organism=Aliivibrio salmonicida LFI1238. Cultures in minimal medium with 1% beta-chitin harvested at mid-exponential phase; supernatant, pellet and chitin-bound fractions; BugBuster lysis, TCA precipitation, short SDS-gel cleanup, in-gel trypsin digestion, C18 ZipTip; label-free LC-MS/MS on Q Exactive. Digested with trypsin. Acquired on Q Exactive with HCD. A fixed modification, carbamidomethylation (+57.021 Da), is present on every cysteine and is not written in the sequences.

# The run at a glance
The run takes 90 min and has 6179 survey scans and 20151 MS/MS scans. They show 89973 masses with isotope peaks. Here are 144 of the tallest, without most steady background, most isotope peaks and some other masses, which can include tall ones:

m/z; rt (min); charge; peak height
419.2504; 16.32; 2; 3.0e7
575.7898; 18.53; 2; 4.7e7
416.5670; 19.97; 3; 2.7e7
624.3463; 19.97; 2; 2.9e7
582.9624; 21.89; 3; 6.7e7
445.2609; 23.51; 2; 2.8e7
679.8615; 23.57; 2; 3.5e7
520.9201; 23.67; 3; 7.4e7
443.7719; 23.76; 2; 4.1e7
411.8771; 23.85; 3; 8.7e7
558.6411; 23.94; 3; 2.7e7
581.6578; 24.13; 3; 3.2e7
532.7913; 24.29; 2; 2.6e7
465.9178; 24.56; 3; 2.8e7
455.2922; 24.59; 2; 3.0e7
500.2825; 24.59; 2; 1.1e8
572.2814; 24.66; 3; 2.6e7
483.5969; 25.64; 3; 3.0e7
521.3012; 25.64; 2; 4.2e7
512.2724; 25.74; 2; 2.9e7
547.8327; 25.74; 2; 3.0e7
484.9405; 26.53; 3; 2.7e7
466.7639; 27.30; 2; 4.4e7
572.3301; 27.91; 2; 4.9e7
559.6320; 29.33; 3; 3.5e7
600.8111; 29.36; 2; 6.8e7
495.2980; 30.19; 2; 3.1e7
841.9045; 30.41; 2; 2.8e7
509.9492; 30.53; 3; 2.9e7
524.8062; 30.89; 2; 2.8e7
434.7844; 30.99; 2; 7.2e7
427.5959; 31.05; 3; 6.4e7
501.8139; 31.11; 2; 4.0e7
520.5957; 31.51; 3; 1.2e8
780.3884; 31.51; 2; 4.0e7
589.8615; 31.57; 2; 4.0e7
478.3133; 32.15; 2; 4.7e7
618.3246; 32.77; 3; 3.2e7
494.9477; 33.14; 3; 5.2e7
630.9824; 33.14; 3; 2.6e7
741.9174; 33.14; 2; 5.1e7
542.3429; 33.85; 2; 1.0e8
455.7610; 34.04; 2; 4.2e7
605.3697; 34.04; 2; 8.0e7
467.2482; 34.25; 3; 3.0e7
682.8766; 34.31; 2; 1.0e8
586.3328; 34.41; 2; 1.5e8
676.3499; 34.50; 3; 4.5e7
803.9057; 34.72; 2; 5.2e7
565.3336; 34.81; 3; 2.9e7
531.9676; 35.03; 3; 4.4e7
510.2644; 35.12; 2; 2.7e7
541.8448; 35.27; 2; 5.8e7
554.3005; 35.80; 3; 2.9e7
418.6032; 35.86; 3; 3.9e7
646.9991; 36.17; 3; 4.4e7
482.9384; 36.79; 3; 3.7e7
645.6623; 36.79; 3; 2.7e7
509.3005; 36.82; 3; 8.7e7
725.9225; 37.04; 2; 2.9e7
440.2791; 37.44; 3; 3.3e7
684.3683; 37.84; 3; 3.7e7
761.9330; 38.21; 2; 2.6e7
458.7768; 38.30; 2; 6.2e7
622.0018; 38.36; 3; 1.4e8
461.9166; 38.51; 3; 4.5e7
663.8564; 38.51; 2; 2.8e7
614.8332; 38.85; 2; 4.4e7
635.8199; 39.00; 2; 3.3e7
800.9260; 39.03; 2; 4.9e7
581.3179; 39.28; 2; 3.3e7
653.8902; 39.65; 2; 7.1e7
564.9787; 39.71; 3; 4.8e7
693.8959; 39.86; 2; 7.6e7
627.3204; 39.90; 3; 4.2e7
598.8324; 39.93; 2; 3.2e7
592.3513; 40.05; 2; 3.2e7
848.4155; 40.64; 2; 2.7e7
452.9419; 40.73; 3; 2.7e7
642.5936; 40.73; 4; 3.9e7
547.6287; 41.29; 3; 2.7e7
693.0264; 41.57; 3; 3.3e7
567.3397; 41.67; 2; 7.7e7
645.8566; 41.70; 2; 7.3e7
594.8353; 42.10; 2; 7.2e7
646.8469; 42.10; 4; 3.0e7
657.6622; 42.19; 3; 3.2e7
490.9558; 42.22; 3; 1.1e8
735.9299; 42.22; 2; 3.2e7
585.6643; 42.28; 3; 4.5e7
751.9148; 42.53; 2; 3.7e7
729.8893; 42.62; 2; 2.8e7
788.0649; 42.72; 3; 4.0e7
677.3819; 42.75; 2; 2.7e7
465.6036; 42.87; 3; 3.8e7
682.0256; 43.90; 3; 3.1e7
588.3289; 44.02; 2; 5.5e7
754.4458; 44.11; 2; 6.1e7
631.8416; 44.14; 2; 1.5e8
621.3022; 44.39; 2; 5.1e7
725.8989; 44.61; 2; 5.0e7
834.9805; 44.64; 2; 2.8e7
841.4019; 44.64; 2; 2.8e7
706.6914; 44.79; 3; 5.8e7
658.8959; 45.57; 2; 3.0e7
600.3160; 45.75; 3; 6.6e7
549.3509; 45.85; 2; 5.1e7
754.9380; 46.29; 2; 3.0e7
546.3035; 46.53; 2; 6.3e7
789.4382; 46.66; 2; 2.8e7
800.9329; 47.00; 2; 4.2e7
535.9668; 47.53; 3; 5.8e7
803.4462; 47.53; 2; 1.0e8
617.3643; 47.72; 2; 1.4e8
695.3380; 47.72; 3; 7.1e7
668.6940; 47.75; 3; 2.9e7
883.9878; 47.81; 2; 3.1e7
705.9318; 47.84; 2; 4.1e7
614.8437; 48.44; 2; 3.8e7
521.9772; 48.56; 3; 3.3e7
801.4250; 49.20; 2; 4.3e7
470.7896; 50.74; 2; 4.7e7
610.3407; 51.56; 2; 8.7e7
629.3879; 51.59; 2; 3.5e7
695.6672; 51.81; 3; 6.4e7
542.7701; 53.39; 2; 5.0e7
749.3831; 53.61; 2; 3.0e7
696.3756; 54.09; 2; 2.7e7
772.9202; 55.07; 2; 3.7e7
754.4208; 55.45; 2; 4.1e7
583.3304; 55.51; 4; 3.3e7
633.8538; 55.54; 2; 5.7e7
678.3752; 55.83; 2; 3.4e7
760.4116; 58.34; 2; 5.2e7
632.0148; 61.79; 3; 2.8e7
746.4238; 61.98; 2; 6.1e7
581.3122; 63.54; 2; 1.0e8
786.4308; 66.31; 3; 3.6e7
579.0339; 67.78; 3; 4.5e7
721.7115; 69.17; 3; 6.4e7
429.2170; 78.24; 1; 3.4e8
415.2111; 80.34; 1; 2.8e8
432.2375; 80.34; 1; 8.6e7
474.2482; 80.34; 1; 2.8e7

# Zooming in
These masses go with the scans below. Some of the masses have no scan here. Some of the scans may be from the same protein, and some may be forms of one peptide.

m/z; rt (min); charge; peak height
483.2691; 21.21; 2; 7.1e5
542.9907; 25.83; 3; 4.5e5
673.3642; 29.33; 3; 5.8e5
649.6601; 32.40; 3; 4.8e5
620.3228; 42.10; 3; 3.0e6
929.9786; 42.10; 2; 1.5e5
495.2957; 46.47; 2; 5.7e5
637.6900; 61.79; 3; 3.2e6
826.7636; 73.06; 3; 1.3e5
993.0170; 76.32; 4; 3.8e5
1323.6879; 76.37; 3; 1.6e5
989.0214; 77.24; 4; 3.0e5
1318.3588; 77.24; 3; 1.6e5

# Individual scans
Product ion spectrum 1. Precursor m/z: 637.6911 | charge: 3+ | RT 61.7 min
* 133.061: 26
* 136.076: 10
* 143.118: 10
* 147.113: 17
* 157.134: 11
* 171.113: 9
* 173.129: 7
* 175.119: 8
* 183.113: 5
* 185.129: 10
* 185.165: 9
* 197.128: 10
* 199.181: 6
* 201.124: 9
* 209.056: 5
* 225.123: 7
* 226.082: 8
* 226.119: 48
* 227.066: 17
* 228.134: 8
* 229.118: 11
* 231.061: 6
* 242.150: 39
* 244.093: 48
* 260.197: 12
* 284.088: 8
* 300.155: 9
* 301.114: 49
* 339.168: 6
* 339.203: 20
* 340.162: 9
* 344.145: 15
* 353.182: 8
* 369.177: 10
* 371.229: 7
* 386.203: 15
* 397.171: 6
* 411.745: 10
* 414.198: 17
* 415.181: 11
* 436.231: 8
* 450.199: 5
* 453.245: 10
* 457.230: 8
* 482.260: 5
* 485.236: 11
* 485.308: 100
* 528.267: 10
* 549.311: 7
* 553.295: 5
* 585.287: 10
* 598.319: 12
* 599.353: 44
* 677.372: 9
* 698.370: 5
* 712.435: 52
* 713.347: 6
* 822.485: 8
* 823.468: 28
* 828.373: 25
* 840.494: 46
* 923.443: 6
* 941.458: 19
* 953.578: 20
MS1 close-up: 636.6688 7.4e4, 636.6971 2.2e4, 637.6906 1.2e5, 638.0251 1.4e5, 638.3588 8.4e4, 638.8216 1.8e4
Identified fragments: 175.119 y1 +R, 436.231 y4 +GFG, 549.311 y5 +L, 677.372 y6 +Q, 698.370 y12^2+, 185.165 a2, 136.076 immonium Y
Proposed peptide: IVTSLDDVYLIQLGFGR via the M+2 peak (prob. 50%)

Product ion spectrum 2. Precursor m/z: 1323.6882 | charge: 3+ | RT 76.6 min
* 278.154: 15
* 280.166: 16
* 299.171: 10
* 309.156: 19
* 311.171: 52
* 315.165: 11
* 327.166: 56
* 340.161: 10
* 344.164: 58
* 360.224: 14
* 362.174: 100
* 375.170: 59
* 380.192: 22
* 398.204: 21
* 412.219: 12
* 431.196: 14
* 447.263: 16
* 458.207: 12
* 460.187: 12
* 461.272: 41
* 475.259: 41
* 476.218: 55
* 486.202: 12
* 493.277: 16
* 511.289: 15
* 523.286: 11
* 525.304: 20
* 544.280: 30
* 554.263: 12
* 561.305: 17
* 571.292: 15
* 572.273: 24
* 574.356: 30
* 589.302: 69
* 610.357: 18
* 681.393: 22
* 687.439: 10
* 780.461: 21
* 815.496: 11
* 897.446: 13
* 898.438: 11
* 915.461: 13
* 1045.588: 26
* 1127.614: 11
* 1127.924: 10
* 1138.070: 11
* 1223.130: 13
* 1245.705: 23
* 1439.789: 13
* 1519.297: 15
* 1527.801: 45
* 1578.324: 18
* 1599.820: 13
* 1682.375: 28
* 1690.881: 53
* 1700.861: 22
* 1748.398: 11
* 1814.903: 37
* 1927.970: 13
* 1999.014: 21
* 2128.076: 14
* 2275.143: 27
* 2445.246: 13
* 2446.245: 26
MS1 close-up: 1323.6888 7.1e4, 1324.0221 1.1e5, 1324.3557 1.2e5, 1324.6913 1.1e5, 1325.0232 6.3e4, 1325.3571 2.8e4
Identified fragments: 360.224 y3 +NVK, 461.272 y4 +T, 574.356 y5 +L, 687.439 y6 +L, 815.496 y7 +Q, 1045.588 y9 +TE, 1245.705 y11 +SI, 1439.789 y13 +GH, 1599.820 y14 +C, 1700.861 y15 +T, 1814.903 y16 +N, 1999.014 y18 +AI, 2128.076 y19 +E, 2275.143 y20 +F, 1138.070 y20^2+, 2445.246 y22 +AV, 1223.130 y22^2+, 1527.801 y28^2+, 1578.324 y29^2+ +T, 1690.881 y31^2+ +PQ, 362.174 b3 +ITM(ox), 475.259 b4 +L, 589.302 b5 +N, 915.461 b8 +PQT, 1519.297 y28-NH3^2+, 1682.375 y31-NH3^2+, 344.164 b3-H2O, 525.304 b5-CH4SO, 571.292 b5-H2O, 572.273 b5-NH3, 897.446 b8-H2O, 898.438 b8-NH3, 447.263 a4, 561.305 a5, 299.171 internal AIN, 309.156 internal PQT-H2O, 311.171 internal PVN, 315.165 internal NSI, 327.166 internal PQT, 340.161 internal NPQ, 375.170 internal M(ox)LN, 398.204 internal PVNS, 412.219 internal TPVN, 476.218 internal TM(ox)LN, 511.289 internal PVNSI, 523.286 internal PQTPV, 610.357 internal PVNSIV, 2446.245 y22 M+1
Proposed peptide: ITM(ox)LNPQTPVNSIVAVFEAINTCGHSITEQLLTNVK (prob. 99%)

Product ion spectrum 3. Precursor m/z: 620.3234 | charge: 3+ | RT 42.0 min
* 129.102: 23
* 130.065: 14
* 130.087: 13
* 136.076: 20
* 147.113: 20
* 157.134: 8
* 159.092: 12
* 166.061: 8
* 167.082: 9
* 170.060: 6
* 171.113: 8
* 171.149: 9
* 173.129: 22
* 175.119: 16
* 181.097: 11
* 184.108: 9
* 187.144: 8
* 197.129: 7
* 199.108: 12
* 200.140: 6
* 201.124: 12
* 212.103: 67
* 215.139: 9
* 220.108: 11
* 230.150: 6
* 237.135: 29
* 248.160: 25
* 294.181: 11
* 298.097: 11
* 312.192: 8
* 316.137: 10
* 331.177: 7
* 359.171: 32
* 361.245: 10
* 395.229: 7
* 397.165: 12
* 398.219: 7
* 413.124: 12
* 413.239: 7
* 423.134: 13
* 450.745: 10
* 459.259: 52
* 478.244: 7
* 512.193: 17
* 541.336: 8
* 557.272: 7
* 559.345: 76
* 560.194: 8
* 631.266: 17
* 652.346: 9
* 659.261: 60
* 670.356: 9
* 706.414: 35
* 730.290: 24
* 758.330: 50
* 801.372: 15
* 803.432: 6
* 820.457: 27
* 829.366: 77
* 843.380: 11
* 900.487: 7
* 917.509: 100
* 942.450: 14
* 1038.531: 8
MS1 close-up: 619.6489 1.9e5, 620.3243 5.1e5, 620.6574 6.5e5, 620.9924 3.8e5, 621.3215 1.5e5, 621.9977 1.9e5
Identified fragments: 147.113 y1 +K, 248.160 y2 +T, 361.245 y3 +I, 559.345 y5 +PT, 706.414 y6 +F, 820.457 y7 +N, 917.509 y8 +P, 459.259 y8^2+, 237.135 b2 +VH, 397.165 b3 +C, 512.193 b4 +D, 659.261 b5 +F, 758.330 b6 +V, 829.366 b7 +A, 942.450 b8 +L, 129.102 y1-H2O, 130.087 y1-NH3, 230.150 y2-H2O, 541.336 y5-H2O, 803.432 y7-NH3, 900.487 y8-NH3, 450.745 y8-NH3^2+, 631.266 a5, 801.372 a7, 171.113 internal VA, 181.097 internal PT-H2O, 184.108 internal PN-CO, 187.144 internal TI-CO, 197.129 internal TI-H2O, 199.108 internal PT, 212.103 internal PN, 215.139 internal TI, 294.181 internal PTI-H2O, 298.097 internal HC, 312.192 internal PTI, 359.171 internal PNF, 413.124 internal HCD, 413.239 internal PTIT, 423.134 internal CDF, 557.272 internal PNFPT, 560.194 internal HCDF, 670.356 internal PNFPTI
Proposed peptide: VHCDFVALPNFPTITK (prob. 99%)

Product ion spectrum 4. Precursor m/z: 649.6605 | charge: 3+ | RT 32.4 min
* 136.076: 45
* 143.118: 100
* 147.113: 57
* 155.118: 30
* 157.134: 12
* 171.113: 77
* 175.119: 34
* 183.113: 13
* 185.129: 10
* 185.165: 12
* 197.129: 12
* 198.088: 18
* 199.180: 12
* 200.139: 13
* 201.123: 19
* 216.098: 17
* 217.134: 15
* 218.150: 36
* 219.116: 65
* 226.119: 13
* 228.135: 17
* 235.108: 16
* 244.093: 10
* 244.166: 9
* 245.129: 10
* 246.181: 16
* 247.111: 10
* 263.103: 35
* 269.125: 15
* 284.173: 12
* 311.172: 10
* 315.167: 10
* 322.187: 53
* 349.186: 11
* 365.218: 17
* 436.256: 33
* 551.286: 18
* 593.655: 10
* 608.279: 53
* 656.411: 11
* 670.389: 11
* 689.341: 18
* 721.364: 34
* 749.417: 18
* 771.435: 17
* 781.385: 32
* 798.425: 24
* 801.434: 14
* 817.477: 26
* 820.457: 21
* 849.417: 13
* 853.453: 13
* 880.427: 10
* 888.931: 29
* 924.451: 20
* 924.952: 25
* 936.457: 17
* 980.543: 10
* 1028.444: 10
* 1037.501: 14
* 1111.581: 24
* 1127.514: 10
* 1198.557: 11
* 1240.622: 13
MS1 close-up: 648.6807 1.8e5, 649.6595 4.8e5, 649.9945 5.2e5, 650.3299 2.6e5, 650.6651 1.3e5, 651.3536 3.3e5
Identified fragments: 147.113 y1 +K, 218.150 y2 +A, 365.218 y3 +F, 183.113 y3^2+, 436.256 y4 +A, 551.286 y5 +D, 749.417 y7 +VV, 820.457 y8 +A, 1111.581 y10 +YQ, 1240.622 y11 +E, 689.341 y12^2+ +H, 781.385 y14^2+ +PS, 888.931 y17^2+ +GSA, 924.451 y18^2+ +A, 171.113 b2 +VA, 228.135 b3 +G, 315.167 b4 +S, 1127.514 b11, 1198.557 b12 +A, 201.123 y2-NH3, 880.427 y17-NH3^2+, 143.118 a2, 200.139 a3, 198.088 internal AGS-H2O, 216.098 internal AGS, 136.076 immonium Y, 924.952 y18^2+ M+1
Proposed peptide: VAGSAPSHEYQAVVDAFAK (prob. 99%)

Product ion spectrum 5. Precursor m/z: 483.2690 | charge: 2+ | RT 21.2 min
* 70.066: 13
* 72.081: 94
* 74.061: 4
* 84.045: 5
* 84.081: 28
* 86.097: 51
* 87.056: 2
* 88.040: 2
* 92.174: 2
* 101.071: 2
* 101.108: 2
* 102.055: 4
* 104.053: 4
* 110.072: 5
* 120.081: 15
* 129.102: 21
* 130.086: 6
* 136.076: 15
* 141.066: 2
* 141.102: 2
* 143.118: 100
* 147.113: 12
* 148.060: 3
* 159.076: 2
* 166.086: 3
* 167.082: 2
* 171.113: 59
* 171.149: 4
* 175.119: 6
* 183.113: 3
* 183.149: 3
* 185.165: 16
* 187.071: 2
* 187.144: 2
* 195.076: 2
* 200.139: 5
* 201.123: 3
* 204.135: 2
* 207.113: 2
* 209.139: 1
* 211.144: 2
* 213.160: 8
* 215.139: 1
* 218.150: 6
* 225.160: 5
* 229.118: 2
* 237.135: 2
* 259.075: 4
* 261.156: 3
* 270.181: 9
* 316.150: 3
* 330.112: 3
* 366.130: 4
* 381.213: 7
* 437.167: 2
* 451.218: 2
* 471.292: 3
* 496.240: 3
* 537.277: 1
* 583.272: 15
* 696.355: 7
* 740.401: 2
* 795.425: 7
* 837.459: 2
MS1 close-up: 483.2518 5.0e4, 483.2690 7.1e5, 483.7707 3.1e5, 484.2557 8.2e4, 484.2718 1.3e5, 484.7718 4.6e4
Identified fragments: 147.113 y1 +K, 218.150 y2 +A, 381.213 y3 +Y, 496.240 y4 +D, 583.272 y5 +S, 696.355 y6 +L, 795.425 y7 +V, 171.113 b2 +AV, 270.181 b3 +V, 129.102 y1-H2O, 130.086 y1-NH3, 200.139 y2-H2O, 201.123 y2-NH3, 143.118 a2, 185.165 internal VL-CO, 213.160 internal VL, 316.150 internal LSD, 366.130 internal SDY, 437.167 internal SDYA, 72.081 immonium V, 84.081 immonium K-NH3, 86.097 immonium L/I, 88.040 immonium D, 101.108 immonium K, 136.076 immonium Y
Proposed peptide: AVVLSDYAK (prob. 99%)

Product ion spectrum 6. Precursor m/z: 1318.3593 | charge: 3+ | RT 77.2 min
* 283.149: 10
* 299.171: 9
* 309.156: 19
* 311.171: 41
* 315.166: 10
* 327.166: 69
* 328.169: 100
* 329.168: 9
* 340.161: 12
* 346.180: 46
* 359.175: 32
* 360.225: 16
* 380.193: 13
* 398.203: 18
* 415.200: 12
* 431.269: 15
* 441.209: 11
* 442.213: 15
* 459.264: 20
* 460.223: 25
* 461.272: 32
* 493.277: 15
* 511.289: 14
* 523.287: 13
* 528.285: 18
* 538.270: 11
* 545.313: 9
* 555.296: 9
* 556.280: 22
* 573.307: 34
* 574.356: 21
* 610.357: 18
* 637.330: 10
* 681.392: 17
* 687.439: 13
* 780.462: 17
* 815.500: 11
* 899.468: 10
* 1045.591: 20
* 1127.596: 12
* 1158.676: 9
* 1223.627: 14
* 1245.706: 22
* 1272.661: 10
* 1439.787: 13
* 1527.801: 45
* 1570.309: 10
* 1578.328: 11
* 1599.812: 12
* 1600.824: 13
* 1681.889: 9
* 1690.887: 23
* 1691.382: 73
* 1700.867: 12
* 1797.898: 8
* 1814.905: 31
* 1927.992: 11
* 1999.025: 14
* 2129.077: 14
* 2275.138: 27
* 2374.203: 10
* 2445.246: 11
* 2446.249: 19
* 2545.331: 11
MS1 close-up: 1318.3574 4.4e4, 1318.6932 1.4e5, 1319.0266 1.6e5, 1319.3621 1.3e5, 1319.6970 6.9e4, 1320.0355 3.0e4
Compared with scan 2, the neutral mass is about 15.99 Da lighter. Recurring here: scan 2's y15, y16, y18, y20, y22, y28^2+, y29^2+ and y31^2+. Moved by the same mass: that scan's b3 to 346.180, b4 to 459.264, b5 to 573.307, b8 to 899.468.
Identified fragments: 360.225 y3 +NVK, 461.272 y4 +T, 574.356 y5 +L, 687.439 y6 +L, 815.500 y7 +Q, 1045.591 y9 +TE, 1158.676 y10 +I, 1245.706 y11 +S, 1439.787 y13 +GH, 1599.812 y14 +C, 1700.867 y15 +T, 1814.905 y16 +N, 1927.992 y17 +I, 1999.025 y18 +A, 2275.138 y20 +FE, 2374.203 y21 +V, 2445.246 y22 +A, 1272.661 y23^2+ +V, 1527.801 y28^2+, 1578.328 y29^2+ +T, 1690.887 y31^2+ +PQ, 346.180 b3 +ITM, 459.264 b4 +L, 573.307 b5 +N, 899.468 b8 +PQT, 1681.889 y31-H2O^2+, 328.169 b3-H2O, 555.296 b5-H2O, 556.280 b5-NH3, 431.269 a4, 545.313 a5, 299.171 internal AIN, 309.156 internal PQT-H2O, 311.171 internal PVN, 315.166 internal NSI, 327.166 internal PQT, 340.161 internal NPQ, 359.175 internal MLN, 398.203 internal PVNS, 441.209 internal NPQT, 460.223 internal TMLN, 511.289 internal PVNSI, 523.287 internal PQTPV, 610.357 internal PVNSIV, 637.330 internal PQTPVN, 1600.824 y14 M+1, 1691.382 y31^2+ M+1, 2446.249 y22 M+1
Proposed peptide: ITMLNPQTPVNSIVAVFEAINTCGHSITEQLLTNVK (prob. 99%)

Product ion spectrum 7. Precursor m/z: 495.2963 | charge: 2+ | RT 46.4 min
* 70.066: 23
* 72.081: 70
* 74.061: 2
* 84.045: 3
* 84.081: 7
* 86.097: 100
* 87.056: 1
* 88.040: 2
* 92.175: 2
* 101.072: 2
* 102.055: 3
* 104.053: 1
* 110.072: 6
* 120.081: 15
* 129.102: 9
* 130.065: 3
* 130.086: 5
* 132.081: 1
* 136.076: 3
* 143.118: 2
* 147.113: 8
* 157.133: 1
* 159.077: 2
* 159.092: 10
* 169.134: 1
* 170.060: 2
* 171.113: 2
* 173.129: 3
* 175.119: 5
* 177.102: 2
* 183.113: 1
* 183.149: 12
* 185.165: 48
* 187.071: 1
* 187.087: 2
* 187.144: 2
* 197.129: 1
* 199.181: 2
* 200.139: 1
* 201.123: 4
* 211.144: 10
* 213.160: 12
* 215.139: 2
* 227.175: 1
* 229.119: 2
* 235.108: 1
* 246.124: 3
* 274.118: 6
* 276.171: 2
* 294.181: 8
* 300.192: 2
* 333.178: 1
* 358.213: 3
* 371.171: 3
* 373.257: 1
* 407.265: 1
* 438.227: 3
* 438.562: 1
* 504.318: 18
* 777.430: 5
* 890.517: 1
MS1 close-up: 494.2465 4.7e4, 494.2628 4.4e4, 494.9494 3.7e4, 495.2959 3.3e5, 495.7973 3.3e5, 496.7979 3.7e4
Identified fragments: 147.113 y1 +K, 294.181 y2 +F, 407.265 y3 +L, 504.318 y4 +P, 777.430 y6 +SW, 890.517 y7 +L, 213.160 b2 +VL, 300.192 b3 +S, 129.102 y1-H2O, 130.086 y1-NH3, 276.171 y2-H2O, 185.165 a2, 173.129 internal LS-CO, 183.113 internal LS-H2O, 183.149 internal PL-CO, 201.123 internal LS, 211.144 internal PL, 246.124 internal SW-CO, 274.118 internal SW, 358.213 internal PLF, 371.171 internal SWP, 70.066 immonium P, 72.081 immonium V, 84.081 immonium K-NH3, 86.097 immonium L/I, 120.081 immonium F, 159.092 immonium W
Proposed peptide: VLSWPLFK (prob. 99%)

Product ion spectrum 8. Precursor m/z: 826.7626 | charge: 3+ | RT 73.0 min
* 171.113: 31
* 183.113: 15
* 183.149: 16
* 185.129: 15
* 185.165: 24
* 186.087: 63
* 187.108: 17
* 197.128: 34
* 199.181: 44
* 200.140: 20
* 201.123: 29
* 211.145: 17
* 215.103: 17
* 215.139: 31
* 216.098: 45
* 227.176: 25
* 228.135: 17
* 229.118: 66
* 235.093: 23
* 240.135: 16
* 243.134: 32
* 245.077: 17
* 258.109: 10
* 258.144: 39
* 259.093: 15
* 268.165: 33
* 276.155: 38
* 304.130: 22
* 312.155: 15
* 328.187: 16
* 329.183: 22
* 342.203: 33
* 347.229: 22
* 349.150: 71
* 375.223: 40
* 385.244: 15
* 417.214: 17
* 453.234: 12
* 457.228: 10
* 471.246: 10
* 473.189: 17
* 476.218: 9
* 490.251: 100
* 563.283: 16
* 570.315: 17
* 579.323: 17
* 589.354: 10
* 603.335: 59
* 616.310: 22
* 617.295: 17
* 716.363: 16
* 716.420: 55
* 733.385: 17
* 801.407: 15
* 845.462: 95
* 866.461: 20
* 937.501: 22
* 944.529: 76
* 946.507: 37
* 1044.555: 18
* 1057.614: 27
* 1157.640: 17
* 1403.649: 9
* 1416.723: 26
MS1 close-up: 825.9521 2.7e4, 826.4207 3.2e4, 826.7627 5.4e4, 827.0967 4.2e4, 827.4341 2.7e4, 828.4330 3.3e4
Identified fragments: 276.155 y2 +EK, 375.223 y3 +V, 490.251 y4 +D, 603.335 y5 +L, 716.420 y6 +I, 845.462 y7 +E, 944.529 y8 +V, 1057.614 y9 +L, 186.087 b2 +AN, 349.150 b3 +Y, 563.283 b5 +LT, 733.385 b7 +AV, 258.144 y2-H2O, 616.310 b6-H2O, 617.295 b6-NH3, 716.363 b7-NH3, 171.113 internal AV, 183.113 internal VT-H2O, 187.108 internal DV-CO, 197.128 internal LT-H2O, 199.181 internal IL-CO, 200.140 internal NI-CO, 201.123 internal VT, 215.103 internal DV, 215.139 internal LT, 216.098 internal TN, 227.176 internal IL, 228.135 internal NI, 229.118 internal ID, 243.134 internal EL, 245.077 internal DE, 328.187 internal LDV, 329.183 internal TNI, 342.203 internal ELV, 385.244 internal LTAV, 457.228 internal DELV, 471.246 internal ELVE, 473.189 internal IDDE
Proposed peptide: ANYLTAVTNIDDELVEILDVEK via the M+1 peak (prob. 98%)

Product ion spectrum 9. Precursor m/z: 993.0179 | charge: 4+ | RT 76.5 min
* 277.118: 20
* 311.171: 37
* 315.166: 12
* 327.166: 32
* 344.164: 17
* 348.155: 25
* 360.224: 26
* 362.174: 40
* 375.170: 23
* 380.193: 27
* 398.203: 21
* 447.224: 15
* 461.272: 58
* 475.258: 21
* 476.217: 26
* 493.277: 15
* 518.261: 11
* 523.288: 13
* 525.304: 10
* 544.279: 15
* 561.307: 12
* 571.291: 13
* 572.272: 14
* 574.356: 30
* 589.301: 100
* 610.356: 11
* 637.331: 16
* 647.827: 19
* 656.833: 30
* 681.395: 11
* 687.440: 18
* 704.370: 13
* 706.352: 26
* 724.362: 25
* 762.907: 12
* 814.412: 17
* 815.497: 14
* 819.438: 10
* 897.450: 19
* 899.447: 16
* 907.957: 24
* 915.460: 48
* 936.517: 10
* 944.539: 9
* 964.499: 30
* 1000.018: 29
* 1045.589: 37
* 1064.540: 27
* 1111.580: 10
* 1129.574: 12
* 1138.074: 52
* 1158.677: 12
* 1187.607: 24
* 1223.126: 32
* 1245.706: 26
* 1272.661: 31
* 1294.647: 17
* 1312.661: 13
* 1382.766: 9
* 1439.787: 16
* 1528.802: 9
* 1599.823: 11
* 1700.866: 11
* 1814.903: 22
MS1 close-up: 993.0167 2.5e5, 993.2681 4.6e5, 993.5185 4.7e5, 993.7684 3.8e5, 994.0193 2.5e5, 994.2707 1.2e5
The same neutral mass as scan 2, in a different charge state and at about the same time. Recurring here: scan 2's y9, y11, y13, y14, y15, y16, y20^2+ and y22^2+.
Identified fragments: 360.224 y3 +NVK, 461.272 y4 +T, 574.356 y5 +L, 687.440 y6 +L, 815.497 y7 +Q, 944.539 y8 +E, 1045.589 y9 +T, 1158.677 y10 +I, 1245.706 y11 +S, 1382.766 y12 +H, 1439.787 y13 +G, 1599.823 y14 +C, 1700.866 y15 +T, 1814.903 y16 +N, 907.957 y16^2+, 964.499 y17^2+ +I, 1000.018 y18^2+ +A, 1064.540 y19^2+ +E, 1138.074 y20^2+ +F, 1187.607 y21^2+ +V, 1223.126 y22^2+ +A, 1272.661 y23^2+ +V, 362.174 b3 +ITM(ox), 475.258 b4 +L, 589.301 b5 +N, 814.412 b7 +PQ, 915.460 b8 +T, 1111.580 b10 +PV, 1312.661 b12 +NS, 899.447 y16-NH3^2+, 344.164 b3-H2O, 525.304 b5-CH4SO, 571.291 b5-H2O, 572.272 b5-NH3, 897.450 b8-H2O, 1294.647 b12-H2O, 561.307 a5, 277.118 internal FE, 311.171 internal PVN, 315.166 internal NSI, 327.166 internal PQT, 348.155 internal FEA, 375.170 internal M(ox)LN, 398.203 internal PVNS, 447.224 internal AVFE, 476.217 internal TM(ox)LN, 523.288 internal PQTPV, 610.356 internal PVNSIV, 637.331 internal PQTPVN
Proposed peptide: ITM(ox)LNPQTPVNSIVAVFEAINTCGHSITEQLLTNVK (prob. 99%)

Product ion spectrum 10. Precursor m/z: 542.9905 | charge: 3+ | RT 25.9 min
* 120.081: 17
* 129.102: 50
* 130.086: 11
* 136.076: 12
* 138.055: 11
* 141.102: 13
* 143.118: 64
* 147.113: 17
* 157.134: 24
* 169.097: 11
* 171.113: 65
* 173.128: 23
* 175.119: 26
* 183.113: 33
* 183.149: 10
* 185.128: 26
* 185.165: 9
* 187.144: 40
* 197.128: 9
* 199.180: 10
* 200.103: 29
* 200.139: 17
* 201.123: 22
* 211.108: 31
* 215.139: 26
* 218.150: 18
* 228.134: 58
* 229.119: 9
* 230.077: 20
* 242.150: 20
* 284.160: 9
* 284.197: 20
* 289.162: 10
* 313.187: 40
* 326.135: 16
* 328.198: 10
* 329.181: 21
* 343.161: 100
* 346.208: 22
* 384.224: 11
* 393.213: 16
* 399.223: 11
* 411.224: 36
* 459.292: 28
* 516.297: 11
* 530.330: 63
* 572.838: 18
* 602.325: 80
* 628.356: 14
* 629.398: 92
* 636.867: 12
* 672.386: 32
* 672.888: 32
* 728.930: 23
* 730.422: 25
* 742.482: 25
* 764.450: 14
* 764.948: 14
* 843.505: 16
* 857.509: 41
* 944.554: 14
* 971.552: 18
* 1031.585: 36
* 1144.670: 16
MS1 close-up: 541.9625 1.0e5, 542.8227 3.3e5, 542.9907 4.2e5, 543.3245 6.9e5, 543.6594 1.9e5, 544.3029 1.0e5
Identified fragments: 175.119 y1 +R, 602.325 y5, 730.422 y6 +K, 843.505 y7 +L, 944.554 y8 +T, 1031.585 y9 +S, 516.297 y9^2+, 1144.670 y10 +L, 572.838 y10^2+, 636.867 y11^2+ +Q, 672.386 y12^2+ +A, 728.930 y13^2+ +L, 764.450 y14^2+ +A, 171.113 b2 +VA, 284.197 b3 +L, 628.356 y11-NH3^2+, 143.118 a2, 313.187 internal LAQ, 329.181 internal QLS, 384.224 internal ALAQ, 672.888 y12^2+ M+1, 764.948 y14^2+ M+1
Proposed peptide: VALAQLSTLKPTQTR (prob. 99%)
Apparently also in the isolation window: LNDIVALQAK/2 at m/z 542.82, with 147.113 y1, 218.150 y2, 228.134 b2, 343.161 b3, 346.208 y3, 459.292 y4, 530.330 y5, 629.398 y6, 742.482 y7, 857.509 y8, 971.552 y9

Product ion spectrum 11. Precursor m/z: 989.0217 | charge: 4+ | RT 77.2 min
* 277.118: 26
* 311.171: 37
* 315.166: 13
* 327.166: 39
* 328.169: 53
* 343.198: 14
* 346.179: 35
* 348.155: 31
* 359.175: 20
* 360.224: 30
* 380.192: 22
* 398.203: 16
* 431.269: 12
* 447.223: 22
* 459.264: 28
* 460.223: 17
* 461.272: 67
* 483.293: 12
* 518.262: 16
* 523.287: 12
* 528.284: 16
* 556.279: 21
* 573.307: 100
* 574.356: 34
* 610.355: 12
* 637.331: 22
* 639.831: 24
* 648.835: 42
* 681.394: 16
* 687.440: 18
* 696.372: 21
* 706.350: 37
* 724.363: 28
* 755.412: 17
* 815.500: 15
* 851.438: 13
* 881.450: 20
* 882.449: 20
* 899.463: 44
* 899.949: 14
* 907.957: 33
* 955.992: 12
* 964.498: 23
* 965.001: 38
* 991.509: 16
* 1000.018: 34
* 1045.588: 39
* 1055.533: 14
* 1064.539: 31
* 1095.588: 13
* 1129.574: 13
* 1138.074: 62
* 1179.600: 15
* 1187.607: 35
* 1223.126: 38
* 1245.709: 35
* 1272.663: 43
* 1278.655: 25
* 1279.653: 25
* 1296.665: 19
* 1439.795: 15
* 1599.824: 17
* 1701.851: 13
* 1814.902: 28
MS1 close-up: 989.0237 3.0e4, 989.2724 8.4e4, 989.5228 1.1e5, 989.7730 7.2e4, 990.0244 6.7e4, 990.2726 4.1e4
Same neutral mass as scan 6, at another charge and at about the same time. Shared peaks include scan 6's y6, y7, y9, y11, y13, y14, y16 and y23^2+.
Identified fragments: 360.224 y3 +NVK, 461.272 y4 +T, 574.356 y5 +L, 687.440 y6 +L, 815.500 y7 +Q, 1045.588 y9 +TE, 1245.709 y11 +SI, 1439.795 y13 +GH, 1599.824 y14 +C, 1814.902 y16 +NT, 907.957 y16^2+, 964.498 y17^2+ +I, 1000.018 y18^2+ +A, 1064.539 y19^2+ +E, 1138.074 y20^2+ +F, 1187.607 y21^2+ +V, 1223.126 y22^2+ +A, 1272.663 y23^2+ +V, 346.179 b3 +ITM, 459.264 b4 +L, 573.307 b5 +N, 899.463 b8 +PQT, 1095.588 b10 +PV, 1296.665 b12 +NS, 343.198 y3-NH3, 955.992 y17-NH3^2+, 991.509 y18-NH3^2+, 1055.533 y19-H2O^2+, 328.169 b3-H2O, 556.279 b5-NH3, 881.450 b8-H2O, 1278.655 b12-H2O, 431.269 a4, 277.118 internal FE, 311.171 internal PVN, 315.166 internal NSI, 327.166 internal PQT, 348.155 internal FEA, 359.175 internal MLN, 398.203 internal PVNS, 447.223 internal AVFE, 460.223 internal TMLN, 523.287 internal PQTPV, 610.355 internal PVNSIV, 637.331 internal PQTPVN, 882.449 b8-H2O M+1, 965.001 y17^2+ M+1, 1279.653 b12-H2O M+1
Proposed peptide: ITMLNPQTPVNSIVAVFEAINTCGHSITEQLLTNVK (prob. 99%)

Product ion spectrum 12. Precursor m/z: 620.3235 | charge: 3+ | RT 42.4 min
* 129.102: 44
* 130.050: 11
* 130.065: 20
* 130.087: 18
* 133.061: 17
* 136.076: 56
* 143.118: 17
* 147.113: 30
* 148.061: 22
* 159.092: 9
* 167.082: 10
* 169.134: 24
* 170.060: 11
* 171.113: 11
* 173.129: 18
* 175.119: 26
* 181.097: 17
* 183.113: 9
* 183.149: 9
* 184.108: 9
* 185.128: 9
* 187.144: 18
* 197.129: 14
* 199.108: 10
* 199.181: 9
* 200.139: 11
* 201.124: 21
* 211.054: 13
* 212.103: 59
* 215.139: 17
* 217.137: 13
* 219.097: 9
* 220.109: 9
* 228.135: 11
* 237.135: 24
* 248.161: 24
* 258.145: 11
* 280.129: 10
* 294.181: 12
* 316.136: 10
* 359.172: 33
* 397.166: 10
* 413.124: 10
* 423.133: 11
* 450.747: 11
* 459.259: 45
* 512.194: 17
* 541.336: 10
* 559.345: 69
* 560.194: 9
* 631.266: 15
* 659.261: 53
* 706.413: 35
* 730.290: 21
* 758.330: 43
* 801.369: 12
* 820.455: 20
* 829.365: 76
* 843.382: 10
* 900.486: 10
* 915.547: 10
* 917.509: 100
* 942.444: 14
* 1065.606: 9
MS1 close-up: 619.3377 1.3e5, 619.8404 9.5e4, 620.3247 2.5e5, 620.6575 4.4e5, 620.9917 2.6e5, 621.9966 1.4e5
Same precursor as scan 3 and at about the same time. Shared peaks include that scan's b8, y1, y2, y5, y6, y7, y8 and y8^2+.
Identified fragments: 147.113 y1 +K, 248.161 y2 +T, 559.345 y5 +PTI, 706.413 y6 +F, 820.455 y7 +N, 917.509 y8 +P, 459.259 y8^2+, 237.135 b2 +VH, 397.166 b3 +C, 512.194 b4 +D, 659.261 b5 +F, 758.330 b6 +V, 829.365 b7 +A, 942.444 b8 +L, 129.102 y1-H2O, 130.087 y1-NH3, 541.336 y5-H2O, 900.486 y8-NH3, 450.747 y8-NH3^2+, 631.266 a5, 801.369 a7, 143.118 internal VA-CO, 171.113 internal VA, 181.097 internal PT-H2O, 184.108 internal PN-CO, 185.128 internal AL, 187.144 internal TI-CO, 197.129 internal TI-H2O, 199.108 internal PT, 212.103 internal PN, 215.139 internal TI, 359.172 internal PNF, 413.124 internal HCD, 423.133 internal CDF, 560.194 internal HCDF
Proposed peptide: VHCDFVALPNFPTITK (prob. 99%)

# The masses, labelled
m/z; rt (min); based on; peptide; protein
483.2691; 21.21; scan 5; AVVLSDYAK; hldE
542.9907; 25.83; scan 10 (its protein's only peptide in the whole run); VALAQLSTLKPTQTR; Membrane protein (B6ERE6) (rests on one peptide)
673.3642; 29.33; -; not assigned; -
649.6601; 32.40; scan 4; VAGSAPSHEYQAVVDAFAK; metL
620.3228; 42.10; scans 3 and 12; VHCDFVALPNFPTITK; hldE
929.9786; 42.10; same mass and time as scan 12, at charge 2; VHCDFVALPNFPTITK; hldE
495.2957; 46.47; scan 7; VLSWPLFK; metL
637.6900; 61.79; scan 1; IVTSLDDVYLIQLGFGR via the M+2 peak (uncertain); metL, if the peptide is right
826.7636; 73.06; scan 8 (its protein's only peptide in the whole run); ANYLTAVTNIDDELVEILDVEK via the M+1 peak; cheV (rests on one peptide)
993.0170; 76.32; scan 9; ITM(ox)LNPQTPVNSIVAVFEAINTCGHSITEQLLTNVK; L-2,4-diaminobutyrate decarboxylase (B6EP92)
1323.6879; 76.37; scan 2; ITM(ox)LNPQTPVNSIVAVFEAINTCGHSITEQLLTNVK; L-2,4-diaminobutyrate decarboxylase (B6EP92)
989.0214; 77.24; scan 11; ITMLNPQTPVNSIVAVFEAINTCGHSITEQLLTNVK; L-2,4-diaminobutyrate decarboxylase (B6EP92)
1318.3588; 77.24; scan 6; ITMLNPQTPVNSIVAVFEAINTCGHSITEQLLTNVK; L-2,4-diaminobutyrate decarboxylase (B6EP92)

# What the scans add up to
- Scans 3, 5 and 12: 2 peptides of Bifunctional protein HldE (hldE, B6ELZ7). These scans cover residues 91-106 and 146-154 of its 476 residues.
- Scans 4 and 7: 2 peptides of Bifunctional aspartokinase/homoserine dehydrogenase (metL, B6EMM8). These scans cover residues 165-172 and 570-588 of its 806 residues. Scan 1 may belong here too.